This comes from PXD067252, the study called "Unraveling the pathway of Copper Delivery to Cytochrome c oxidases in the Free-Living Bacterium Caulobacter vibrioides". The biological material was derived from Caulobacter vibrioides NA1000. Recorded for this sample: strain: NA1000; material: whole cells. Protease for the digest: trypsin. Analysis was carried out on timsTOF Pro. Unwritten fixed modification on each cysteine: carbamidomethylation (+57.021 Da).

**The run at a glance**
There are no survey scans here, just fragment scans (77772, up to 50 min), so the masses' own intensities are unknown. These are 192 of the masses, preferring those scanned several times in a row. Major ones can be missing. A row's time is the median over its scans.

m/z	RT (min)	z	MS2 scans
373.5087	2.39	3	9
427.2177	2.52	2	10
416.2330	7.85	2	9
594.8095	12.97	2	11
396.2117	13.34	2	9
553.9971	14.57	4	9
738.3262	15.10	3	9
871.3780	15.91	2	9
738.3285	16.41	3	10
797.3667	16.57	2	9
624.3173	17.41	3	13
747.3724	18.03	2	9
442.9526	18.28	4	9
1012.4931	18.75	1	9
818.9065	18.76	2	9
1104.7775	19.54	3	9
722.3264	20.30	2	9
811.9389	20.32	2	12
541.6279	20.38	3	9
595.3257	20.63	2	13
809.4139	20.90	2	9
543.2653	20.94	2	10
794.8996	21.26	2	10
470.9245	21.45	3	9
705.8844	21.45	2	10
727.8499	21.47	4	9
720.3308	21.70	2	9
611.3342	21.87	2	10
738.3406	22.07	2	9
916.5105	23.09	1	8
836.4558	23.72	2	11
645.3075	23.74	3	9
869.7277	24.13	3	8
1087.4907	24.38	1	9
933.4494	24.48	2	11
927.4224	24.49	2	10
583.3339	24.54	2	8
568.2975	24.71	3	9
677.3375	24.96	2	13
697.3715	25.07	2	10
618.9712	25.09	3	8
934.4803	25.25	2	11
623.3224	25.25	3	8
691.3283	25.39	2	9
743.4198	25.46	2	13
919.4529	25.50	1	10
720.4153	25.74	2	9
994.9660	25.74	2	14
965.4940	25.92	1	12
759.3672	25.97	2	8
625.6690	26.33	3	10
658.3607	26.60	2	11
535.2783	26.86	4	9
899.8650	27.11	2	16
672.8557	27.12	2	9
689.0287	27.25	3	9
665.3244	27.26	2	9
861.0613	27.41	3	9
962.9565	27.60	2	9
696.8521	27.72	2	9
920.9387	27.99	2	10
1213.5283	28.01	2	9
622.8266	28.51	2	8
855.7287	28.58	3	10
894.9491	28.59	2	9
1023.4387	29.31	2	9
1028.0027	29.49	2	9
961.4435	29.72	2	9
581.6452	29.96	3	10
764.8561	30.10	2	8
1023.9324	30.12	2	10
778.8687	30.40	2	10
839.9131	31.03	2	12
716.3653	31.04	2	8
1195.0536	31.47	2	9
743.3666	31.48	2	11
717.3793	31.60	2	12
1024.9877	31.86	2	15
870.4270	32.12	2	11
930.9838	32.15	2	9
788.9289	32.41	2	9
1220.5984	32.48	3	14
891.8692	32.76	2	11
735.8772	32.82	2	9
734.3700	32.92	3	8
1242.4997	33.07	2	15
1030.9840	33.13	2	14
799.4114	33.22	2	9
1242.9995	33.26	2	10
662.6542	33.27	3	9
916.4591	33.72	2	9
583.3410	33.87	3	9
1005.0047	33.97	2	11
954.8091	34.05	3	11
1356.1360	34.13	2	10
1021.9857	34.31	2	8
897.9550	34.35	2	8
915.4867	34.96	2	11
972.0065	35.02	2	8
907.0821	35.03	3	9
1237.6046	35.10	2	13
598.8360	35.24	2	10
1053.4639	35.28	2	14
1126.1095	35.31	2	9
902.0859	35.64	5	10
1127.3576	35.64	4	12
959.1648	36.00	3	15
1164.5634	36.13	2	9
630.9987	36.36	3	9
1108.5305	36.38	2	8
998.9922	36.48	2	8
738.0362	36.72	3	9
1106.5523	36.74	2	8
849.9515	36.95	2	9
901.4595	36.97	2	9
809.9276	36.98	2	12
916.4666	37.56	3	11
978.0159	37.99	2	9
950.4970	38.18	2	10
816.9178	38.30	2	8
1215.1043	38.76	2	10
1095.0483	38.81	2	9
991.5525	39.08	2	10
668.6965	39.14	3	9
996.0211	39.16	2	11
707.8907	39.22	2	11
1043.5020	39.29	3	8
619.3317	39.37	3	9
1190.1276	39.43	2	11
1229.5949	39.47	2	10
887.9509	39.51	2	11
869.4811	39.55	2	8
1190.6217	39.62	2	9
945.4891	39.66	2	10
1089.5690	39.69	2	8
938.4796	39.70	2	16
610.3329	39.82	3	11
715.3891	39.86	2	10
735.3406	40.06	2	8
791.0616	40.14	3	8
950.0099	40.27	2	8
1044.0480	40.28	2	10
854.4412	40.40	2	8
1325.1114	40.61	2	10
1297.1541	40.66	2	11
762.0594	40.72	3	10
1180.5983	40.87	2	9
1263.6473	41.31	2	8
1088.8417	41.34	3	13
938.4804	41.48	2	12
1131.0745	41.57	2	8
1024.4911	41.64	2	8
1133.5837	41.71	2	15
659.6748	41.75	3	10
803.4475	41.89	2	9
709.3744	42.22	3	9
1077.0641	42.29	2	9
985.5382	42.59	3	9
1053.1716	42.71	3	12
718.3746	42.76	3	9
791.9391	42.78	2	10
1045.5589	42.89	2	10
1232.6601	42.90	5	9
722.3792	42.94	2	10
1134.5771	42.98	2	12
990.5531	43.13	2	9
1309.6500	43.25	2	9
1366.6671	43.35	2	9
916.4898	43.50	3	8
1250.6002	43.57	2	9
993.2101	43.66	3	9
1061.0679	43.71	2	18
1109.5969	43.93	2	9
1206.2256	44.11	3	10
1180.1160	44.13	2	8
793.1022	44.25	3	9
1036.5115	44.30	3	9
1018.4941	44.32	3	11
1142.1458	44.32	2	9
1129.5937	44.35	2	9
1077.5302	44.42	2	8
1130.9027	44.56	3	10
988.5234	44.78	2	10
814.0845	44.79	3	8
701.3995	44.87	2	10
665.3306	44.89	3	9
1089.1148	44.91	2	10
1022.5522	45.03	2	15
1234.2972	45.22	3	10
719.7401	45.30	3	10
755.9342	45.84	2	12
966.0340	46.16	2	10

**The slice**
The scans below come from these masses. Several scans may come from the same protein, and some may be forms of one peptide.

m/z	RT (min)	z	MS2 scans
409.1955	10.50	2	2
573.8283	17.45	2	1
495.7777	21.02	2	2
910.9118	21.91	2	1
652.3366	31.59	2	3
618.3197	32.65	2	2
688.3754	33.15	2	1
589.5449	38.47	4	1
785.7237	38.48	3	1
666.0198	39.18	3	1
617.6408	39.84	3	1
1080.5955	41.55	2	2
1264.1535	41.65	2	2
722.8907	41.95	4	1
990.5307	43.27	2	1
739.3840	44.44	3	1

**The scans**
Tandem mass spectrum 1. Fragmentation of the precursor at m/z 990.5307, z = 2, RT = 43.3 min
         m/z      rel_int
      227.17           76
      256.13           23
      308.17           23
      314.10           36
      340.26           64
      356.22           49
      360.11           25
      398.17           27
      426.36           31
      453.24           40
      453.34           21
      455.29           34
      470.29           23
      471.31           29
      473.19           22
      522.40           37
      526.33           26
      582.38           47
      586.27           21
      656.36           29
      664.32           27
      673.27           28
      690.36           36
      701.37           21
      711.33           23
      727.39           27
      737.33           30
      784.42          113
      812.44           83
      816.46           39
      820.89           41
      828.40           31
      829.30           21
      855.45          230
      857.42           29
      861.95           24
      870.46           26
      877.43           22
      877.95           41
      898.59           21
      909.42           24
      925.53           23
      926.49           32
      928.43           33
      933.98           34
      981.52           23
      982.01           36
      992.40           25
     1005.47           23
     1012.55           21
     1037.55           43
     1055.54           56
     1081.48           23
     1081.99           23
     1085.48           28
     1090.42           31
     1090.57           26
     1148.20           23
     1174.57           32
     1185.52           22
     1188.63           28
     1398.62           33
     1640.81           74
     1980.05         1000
Peaks accounted for: y6+ = 656.36; y7+ = 727.39; y8+ = 784.42; y9+ = 855.45; y10+ = 926.49; y11+ = 1055.54; y16+ = 1640.81; y16++ = 820.89; y17++ = 877.43; y18++ = 933.98; b2+ = 227.17; b3+ = 340.26; b4+ = 453.34; b5+ = 582.38; b7+ = 812.44; b8+ = 925.53; p-H2O++ = 981.52; p-NH3++ = 982.01; p+ = 1980.05; HGL internal = 308.17; IIE internal = 356.22
Sequence: ILIIEDDLEAAGAMAHGLK - 99%

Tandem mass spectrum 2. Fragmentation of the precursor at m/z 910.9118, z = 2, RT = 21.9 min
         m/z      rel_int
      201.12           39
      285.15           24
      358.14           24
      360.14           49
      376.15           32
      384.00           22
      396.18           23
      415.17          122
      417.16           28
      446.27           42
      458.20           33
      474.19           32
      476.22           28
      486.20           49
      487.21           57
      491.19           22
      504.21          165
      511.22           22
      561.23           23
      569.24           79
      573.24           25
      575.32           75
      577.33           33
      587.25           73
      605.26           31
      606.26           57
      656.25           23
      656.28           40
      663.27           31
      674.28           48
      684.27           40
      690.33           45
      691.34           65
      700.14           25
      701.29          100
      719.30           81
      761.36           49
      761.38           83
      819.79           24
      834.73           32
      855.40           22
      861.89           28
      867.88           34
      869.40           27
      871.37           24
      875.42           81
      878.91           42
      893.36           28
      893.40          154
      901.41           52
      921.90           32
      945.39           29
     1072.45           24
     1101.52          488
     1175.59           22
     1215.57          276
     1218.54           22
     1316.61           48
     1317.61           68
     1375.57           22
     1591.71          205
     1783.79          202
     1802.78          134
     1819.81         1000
Peaks accounted for: -
Sequence: no confident match
Several fragments fit a peptide of similar m/z: EVM(ox)GATNPENADEGTIR [z=2] - y4+ = 446.27; b5+ = 504.21; y5+ = 575.32; b6+ = 605.26; b7+ = 719.30; y7+ = 761.38; y8+ = 875.42; b9+ = 945.39; y10+ = 1101.52; y12+ = 1316.61; y15+ = 1591.71

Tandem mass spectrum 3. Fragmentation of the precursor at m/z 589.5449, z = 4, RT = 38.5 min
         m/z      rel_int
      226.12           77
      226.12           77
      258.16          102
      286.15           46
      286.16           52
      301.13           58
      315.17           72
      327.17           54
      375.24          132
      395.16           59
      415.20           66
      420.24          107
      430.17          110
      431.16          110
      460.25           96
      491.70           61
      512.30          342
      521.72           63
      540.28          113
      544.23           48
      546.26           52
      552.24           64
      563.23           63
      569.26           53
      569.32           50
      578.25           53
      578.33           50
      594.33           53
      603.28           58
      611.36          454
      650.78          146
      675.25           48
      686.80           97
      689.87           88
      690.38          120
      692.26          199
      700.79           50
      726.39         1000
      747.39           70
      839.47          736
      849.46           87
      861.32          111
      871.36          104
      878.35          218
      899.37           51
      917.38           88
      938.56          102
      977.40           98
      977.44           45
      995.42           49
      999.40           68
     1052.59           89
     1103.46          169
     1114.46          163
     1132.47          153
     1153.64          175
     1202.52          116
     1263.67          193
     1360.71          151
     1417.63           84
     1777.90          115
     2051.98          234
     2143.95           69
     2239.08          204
Peaks accounted for: y3+ = 375.24; y4+ = 512.30; y5+ = 611.36; y6+ = 726.39; y7+ = 839.47; y7++ = 420.24; y9+ = 1052.59; y10+ = 1153.64; y12++ = 689.87; y12+++ = 460.25; y13++ = 747.39; y15+ = 1777.90; b2+ = 286.16; b3+ = 415.20; b9+ = 1202.52; b11+ = 1417.63; y5-NH3+ = 594.33; y18-NH3+ = 2239.08; a2+ = 258.16; PQ internal = 226.12; TNV internal = 315.17; PQT internal = 327.17; PQTNV internal = 540.28
Sequence: VWEYHFDPQTNVIDVHISR - 99%

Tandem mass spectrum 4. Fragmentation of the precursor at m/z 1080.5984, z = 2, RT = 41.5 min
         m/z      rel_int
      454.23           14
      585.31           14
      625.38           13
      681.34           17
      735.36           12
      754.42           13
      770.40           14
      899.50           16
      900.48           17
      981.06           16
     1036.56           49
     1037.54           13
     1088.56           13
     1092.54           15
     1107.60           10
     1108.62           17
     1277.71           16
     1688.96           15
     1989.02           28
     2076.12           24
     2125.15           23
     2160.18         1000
Peaks accounted for: y5+ = 625.38; y6+ = 754.42; y9+ = 1036.56; y10+ = 1107.60; y12+ = 1277.71; y16+ = 1688.96; b8+ = 770.40; b5-H2O+ = 454.23; p+ = 2160.18
Sequence: AEASLINALGLAPGQEITHVR - 90%

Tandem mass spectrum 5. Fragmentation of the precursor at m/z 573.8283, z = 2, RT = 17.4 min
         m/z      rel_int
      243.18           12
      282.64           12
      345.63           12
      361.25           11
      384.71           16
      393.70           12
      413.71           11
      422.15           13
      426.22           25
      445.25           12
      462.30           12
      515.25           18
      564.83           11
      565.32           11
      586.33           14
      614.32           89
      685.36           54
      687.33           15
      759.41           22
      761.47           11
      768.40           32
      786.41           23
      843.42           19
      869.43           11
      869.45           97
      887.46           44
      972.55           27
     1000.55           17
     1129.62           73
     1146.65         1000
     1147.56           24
Peaks accounted for: y4+ = 462.30; b5+ = 515.25; b6+ = 614.32; b7+ = 685.36; b8+ = 786.41; b8++ = 393.70; b9+ = 887.46; b10+ = 1000.55; y10-H2O+ = 972.55; b8-H2O+ = 768.40; b8-H2O++ = 384.71; b9-H2O+ = 869.45; a6+ = 586.33; p-H2O++ = 564.83; p-NH3++ = 565.32; p+ = 1146.65
Sequence: RETGAVATTLK - 99%

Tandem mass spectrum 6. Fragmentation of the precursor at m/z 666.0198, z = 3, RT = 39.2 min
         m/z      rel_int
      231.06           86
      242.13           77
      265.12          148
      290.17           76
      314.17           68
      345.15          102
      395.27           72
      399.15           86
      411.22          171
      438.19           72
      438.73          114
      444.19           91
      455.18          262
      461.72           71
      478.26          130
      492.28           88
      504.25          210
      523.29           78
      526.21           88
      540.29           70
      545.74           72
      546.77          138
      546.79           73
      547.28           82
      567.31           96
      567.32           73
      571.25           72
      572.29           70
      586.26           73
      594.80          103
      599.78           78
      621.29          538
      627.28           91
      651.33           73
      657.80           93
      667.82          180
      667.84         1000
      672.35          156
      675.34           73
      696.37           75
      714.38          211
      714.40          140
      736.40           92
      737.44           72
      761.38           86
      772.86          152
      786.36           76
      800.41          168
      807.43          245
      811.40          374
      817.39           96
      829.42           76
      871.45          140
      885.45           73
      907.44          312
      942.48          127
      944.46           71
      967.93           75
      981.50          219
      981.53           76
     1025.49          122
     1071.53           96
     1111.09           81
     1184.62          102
Against scan 1, the neutral mass is about 15.99 Da heavier. Moved by the same mass: that scan's y6+ to 672.35, y8+ to 800.41, y9+ to 871.45, y10+ to 942.48, y11+ to 1071.53.
Peaks accounted for: y6+ = 672.35; y8+ = 800.41; y9+ = 871.45; y10+ = 942.48; y11+ = 1071.53; y12+ = 1184.62; y17++ = 885.45
Sequence: ILIIEDDLEAAGAM(ox)AHGLK - 90%

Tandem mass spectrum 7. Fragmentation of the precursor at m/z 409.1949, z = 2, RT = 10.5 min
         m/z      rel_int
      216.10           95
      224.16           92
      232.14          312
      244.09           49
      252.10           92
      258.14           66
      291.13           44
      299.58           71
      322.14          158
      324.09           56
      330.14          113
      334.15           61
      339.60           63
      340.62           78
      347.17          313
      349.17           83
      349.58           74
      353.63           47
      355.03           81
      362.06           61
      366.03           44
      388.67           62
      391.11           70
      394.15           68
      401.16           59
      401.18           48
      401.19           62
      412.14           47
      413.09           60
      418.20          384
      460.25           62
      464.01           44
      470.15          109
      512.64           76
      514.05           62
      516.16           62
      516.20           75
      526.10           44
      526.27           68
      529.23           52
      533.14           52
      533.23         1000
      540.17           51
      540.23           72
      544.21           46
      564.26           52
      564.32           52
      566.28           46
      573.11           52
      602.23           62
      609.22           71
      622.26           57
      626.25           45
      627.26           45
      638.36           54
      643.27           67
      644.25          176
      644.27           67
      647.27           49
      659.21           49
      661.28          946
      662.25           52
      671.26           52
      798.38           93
Peaks accounted for: y2+ = 232.14; y3+ = 347.17; y4+ = 418.20; y5+ = 533.23; y6+ = 661.28; y3-NH3+ = 330.14; y4-NH3+ = 401.18; y5-NH3+ = 516.20; y6-NH3+ = 644.25; y6-H2O++ = 322.14; QD-CO internal = 216.10; QD internal = 244.09
Sequence: GVQDADGR - 99%

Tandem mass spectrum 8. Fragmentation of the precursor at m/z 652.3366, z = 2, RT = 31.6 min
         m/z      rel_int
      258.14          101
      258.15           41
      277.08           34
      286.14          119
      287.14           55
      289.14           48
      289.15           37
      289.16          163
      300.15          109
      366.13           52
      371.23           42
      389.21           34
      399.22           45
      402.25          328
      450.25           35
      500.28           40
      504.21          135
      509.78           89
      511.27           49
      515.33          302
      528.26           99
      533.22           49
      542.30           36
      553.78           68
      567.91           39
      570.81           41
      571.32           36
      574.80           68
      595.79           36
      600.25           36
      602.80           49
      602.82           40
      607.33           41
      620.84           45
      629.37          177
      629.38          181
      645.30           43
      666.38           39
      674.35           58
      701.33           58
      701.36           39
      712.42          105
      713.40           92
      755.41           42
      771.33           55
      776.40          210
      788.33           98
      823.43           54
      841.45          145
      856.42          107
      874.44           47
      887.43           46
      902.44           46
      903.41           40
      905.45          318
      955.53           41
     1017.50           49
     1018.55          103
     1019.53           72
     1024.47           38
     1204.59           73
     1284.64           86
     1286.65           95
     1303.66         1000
Peaks accounted for: y2+ = 289.16; y3+ = 402.25; y4+ = 515.33; y5+ = 629.37; y6+ = 776.40; y7+ = 905.45; y8+ = 1018.55; y8++ = 509.78; y10+ = 1204.59; y10++ = 602.80; b3+ = 286.14; b4+ = 399.22; b5+ = 528.26; b8+ = 902.44; y7-CH4SO+ = 841.45; y7-H2O+ = 887.43; y10-CH4SO++ = 570.81; b7-H2O+ = 771.33; a3+ = 258.15; a4+ = 371.23; a8+ = 874.44; p+ = 1303.66; GEL internal = 300.15; LEM(ox)N internal = 504.21
Sequence: VGELEM(ox)NLINR - 99%

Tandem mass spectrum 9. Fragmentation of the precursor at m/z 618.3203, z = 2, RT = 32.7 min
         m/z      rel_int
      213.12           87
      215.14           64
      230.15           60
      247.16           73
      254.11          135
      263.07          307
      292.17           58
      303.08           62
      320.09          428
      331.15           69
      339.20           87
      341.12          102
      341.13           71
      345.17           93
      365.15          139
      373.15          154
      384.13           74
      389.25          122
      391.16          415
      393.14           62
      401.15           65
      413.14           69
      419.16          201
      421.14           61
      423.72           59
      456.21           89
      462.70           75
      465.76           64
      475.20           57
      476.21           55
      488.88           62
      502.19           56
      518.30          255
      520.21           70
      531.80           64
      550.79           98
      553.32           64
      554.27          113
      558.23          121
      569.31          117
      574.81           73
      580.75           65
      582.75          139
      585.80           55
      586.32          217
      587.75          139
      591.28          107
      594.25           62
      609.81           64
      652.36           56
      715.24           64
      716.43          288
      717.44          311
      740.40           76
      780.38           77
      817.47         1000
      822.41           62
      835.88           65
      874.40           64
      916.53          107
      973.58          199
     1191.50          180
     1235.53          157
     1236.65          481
Peaks accounted for: y3+ = 389.25; y4+ = 518.30; y6+ = 716.43; y7+ = 817.47; y8+ = 916.53; y9+ = 973.58; b2+ = 263.07; b3+ = 320.09; b4+ = 419.16; b5+ = 520.21; b4-H2O+ = 401.15; b5-CH4SO+ = 456.21; b5-H2O+ = 502.19; a4+ = 391.16; p-NH3++ = 609.81
Sequence: M(ox)DGVTVVETLR - 99%

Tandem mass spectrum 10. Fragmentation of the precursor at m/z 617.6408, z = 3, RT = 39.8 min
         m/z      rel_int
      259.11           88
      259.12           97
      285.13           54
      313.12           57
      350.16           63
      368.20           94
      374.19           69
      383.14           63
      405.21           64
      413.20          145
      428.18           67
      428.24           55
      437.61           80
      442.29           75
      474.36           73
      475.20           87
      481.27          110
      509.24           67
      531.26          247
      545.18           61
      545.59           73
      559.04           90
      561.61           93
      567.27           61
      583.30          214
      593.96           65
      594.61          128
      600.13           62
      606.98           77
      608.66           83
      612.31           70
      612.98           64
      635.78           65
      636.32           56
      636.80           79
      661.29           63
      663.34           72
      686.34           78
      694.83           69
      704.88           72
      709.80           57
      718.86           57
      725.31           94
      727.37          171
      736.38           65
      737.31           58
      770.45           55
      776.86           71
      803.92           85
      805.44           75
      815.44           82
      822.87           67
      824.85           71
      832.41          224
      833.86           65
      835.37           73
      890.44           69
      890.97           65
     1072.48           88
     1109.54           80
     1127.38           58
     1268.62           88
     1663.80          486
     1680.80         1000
Peaks accounted for: -
Sequence: none found

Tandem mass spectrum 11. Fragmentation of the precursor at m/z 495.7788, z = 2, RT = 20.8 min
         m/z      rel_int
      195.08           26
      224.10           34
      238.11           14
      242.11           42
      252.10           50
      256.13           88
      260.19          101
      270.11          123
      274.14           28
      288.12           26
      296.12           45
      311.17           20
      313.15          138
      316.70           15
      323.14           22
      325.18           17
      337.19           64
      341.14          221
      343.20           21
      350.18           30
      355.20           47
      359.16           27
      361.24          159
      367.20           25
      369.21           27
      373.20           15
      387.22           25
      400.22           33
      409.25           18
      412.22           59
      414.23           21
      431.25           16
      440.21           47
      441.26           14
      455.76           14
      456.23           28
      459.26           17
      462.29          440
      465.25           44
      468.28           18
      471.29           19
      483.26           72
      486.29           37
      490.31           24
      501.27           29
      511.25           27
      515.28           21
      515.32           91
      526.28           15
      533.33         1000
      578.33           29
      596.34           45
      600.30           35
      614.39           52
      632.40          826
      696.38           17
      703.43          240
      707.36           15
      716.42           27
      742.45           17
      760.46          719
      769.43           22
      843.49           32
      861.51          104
Peaks accounted for: y2+ = 260.19; y3+ = 361.24; y4+ = 462.29; y5+ = 533.33; y6+ = 632.40; y6++ = 316.70; y7+ = 703.43; y8+ = 760.46; y9+ = 861.51; y9++ = 431.25; b3+ = 288.12; b4+ = 359.16; y5-H2O+ = 515.32; y6-H2O+ = 614.39; y8-H2O+ = 742.45; y9-H2O+ = 843.49; b3-H2O+ = 270.11; b4-H2O+ = 341.14; b5-H2O+ = 440.21; b6-H2O+ = 511.25; ATT-H2O internal = 256.13; ATT internal = 274.14; ATTL internal = 387.22
Sequence: ETGAVATTLK - 99%

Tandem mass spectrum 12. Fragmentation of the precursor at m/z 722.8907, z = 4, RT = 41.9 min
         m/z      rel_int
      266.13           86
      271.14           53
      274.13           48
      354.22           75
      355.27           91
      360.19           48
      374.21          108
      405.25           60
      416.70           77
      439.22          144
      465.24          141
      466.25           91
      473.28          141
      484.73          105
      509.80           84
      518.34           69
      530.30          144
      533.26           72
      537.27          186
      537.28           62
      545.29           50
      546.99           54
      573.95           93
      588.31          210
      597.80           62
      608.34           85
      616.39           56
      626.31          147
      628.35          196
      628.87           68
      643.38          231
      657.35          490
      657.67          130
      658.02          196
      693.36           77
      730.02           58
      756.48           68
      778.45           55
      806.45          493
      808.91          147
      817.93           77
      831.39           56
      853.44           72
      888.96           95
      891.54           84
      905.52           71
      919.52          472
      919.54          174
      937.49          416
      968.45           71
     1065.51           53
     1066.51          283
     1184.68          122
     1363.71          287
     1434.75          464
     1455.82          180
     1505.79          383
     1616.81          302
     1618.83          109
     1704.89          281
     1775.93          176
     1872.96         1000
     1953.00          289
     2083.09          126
Peaks accounted for: y6+ = 588.31; y8+ = 831.39; y9+ = 968.45; y9++ = 484.73; y10+ = 1065.51; y10++ = 533.26; y13+ = 1363.71; y14+ = 1434.75; y15+ = 1505.79; y16+++ = 545.29; y17+ = 1704.89; y18+ = 1775.93; y19+ = 1872.96; y20+++ = 657.35; y21+ = 2083.09; b3+ = 374.21; b4+ = 537.27; b6+ = 693.36; b7+ = 806.45; b8+ = 919.52; b11+ = 1184.68; y16-NH3+ = 1616.81; y16-NH3++ = 808.91; y20-NH3+ = 1953.00; a7+ = 778.45; a8+ = 891.54; HQ internal = 266.13; AAQ internal = 271.14; PIYV internal = 473.28; PIYVG internal = 530.30
Sequence: YPIYVGLLPPAAQAALGKPHQDGVGAER - 99%

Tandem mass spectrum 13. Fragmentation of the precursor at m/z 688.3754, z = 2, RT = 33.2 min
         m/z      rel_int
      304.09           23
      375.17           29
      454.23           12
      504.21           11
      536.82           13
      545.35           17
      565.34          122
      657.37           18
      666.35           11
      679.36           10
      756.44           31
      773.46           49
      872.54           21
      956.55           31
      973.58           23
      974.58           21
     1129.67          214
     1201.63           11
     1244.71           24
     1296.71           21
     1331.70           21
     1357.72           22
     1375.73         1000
Peaks accounted for: y4+ = 545.35; y6+ = 773.46; y7+ = 872.54; y8+ = 973.58; y9++ = 536.82; y10+ = 1129.67; y10++ = 565.34; y11+ = 1244.71; b3+ = 304.09; b5+ = 504.21; b11+ = 1201.63; y5-NH3+ = 657.37; y6-NH3+ = 756.44; y8-NH3+ = 956.55; p-H2O++ = 679.36; p+ = 1375.73; y8+ iso1 = 974.58
Sequence: MDGVTVVETLRR - 99%

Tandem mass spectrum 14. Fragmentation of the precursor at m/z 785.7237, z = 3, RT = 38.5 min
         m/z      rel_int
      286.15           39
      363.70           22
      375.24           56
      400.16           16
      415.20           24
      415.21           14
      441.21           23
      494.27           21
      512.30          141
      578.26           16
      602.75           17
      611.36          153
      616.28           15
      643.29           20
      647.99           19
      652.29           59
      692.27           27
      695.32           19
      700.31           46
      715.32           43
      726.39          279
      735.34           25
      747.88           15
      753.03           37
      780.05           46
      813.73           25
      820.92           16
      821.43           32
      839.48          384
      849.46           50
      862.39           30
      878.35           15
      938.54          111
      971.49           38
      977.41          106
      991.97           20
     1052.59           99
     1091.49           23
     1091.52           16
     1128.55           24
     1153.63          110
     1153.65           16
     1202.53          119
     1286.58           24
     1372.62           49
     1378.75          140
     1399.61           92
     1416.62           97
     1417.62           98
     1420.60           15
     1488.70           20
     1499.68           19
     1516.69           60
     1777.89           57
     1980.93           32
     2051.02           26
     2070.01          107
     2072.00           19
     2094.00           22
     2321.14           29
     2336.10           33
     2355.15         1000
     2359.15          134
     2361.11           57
The same neutral mass as scan 3, at another charge and at about the same time. Shared peaks include scan 3's y3+, y4+, y5+, y6+, y7+, y9+, y10+ and y15+.
Peaks accounted for: y3+ = 375.24; y4+ = 512.30; y5+ = 611.36; y6+ = 726.39; y6++ = 363.70; y7+ = 839.48; y8+ = 938.54; y9+ = 1052.59; y10+ = 1153.63; y12+ = 1378.75; y14++ = 820.92; y15+ = 1777.89; y17+ = 2070.01; y18++ = 1128.55; b2+ = 286.15; b3+ = 415.20; b4+ = 578.26; b5+ = 715.32; b6+ = 862.39; b7+ = 977.41; b9+ = 1202.53; b10++ = 652.29; b11+ = 1417.62; b12+ = 1516.69; b16+ = 1980.93; b17+ = 2094.00; b10-H2O++ = 643.29; b11-H2O+ = 1399.61; b11-H2O++ = 700.31; b12-NH3+ = 1499.68; a12+ = 1488.70; p-NH3+++ = 780.05; p+ = 2355.15; HFD internal = 400.16; PQTN internal = 441.21
Sequence: VWEYHFDPQTNVIDVHISR - 99%

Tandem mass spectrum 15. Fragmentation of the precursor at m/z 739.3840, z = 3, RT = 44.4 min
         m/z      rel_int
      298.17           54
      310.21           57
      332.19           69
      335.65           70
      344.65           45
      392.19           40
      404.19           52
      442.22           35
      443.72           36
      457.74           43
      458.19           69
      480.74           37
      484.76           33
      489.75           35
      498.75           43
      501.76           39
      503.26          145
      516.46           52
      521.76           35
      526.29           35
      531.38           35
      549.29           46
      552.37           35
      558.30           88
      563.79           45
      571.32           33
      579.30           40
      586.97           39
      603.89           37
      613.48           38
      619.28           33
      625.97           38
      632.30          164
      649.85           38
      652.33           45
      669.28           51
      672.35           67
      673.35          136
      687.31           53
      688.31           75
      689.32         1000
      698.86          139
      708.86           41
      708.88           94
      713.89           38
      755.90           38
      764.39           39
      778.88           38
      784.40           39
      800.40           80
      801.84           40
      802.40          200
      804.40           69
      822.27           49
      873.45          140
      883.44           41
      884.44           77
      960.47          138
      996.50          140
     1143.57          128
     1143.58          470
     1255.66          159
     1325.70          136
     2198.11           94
Peaks accounted for: y3+ = 404.19; y4+ = 503.26; y5+ = 632.30; y6+ = 689.32; y7+ = 802.40; y8+ = 873.45; y9+ = 960.47; y9++ = 480.74; b4+ = 458.19; b6+ = 687.31; b8+ = 883.44; b8++ = 442.22; b9+ = 996.50; b9++ = 498.75; b10+ = 1143.58; b12++ = 672.35; y7-H2O+ = 784.40; b6-H2O+ = 669.28; b9-H2O++ = 489.75; b10-NH3++ = 563.79; b12-H2O+ = 1325.70; b13-H2O++ = 698.86; b14-NH3++ = 755.90; TPV internal = 298.17; PVL internal = 310.21
Sequence: REGDQTPVLFLSALGEVNDR - 99%

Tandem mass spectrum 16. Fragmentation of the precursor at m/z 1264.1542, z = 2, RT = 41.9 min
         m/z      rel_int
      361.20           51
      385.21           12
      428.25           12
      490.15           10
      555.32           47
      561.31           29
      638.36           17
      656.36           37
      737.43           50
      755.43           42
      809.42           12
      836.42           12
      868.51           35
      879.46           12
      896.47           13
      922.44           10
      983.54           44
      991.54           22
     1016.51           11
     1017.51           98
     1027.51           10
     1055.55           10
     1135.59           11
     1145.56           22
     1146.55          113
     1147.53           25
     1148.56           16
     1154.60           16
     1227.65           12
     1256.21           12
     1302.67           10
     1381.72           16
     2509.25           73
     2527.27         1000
Peaks accounted for: -
Sequence: not identified
Several fragments fit a peptide of similar m/z: VLDGAVTVLDGNAGVEPQTETVWR [z=2] - y2+ = 361.20; b4+ = 385.21; y4+ = 561.31; b7+ = 656.36; b8+ = 755.43; b9+ = 868.51; b10+ = 983.54; y9+ = 1145.56; b12+ = 1154.60

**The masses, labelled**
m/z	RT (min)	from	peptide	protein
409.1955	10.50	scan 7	GVQDADGR	Arginine N-succinyltransferase, beta chain (A0A0H3C7E0)
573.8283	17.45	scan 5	RETGAVATTLK	Two-component response regulator (A0A0H3CD88)
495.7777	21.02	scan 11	ETGAVATTLK	Two-component response regulator (A0A0H3CD88)
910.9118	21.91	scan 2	unassigned	-
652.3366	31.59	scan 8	VGELEM(ox)NLINR	Two-component response regulator (A0A0H3CD88)
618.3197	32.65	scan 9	M(ox)DGVTVVETLR	Two-component response regulator (A0A0H3CD88)
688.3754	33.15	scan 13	MDGVTVVETLRR	Two-component response regulator (A0A0H3CD88)
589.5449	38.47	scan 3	VWEYHFDPQTNVIDVHISR	Two-component response regulator (A0A0H3CD88)
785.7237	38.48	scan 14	VWEYHFDPQTNVIDVHISR	Two-component response regulator (A0A0H3CD88)
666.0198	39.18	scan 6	ILIIEDDLEAAGAM(ox)AHGLK	Two-component response regulator (A0A0H3CD88)
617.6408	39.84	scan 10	unassigned	-
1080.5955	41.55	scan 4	AEASLINALGLAPGQEITHVR	Arginine N-succinyltransferase, beta chain (A0A0H3C7E0)
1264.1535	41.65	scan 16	unassigned	-
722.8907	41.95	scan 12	YPIYVGLLPPAAQAALGKPHQDGVGAER	Arginine N-succinyltransferase, beta chain (A0A0H3C7E0)
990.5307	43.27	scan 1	ILIIEDDLEAAGAMAHGLK	Two-component response regulator (A0A0H3CD88)
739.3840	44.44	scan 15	REGDQTPVLFLSALGEVNDR	Two-component response regulator (A0A0H3CD88)

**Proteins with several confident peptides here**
- Scans 1, 3, 5, 6, 8, 9, 11, 13, 14 and 15: 8 peptides of Two-component response regulator (CCNA_02845, A0A0H3CD88). These scans cover residues 3-21, 57-87, 119-140 and 179-197 of its 223 residues.
- Scans 4, 7 and 12: 3 peptides of Arginine N-succinyltransferase, beta chain (CCNA_00617, A0A0H3C7E0). These scans cover residues 177-184, 222-249 and 326-346 of its 347 residues.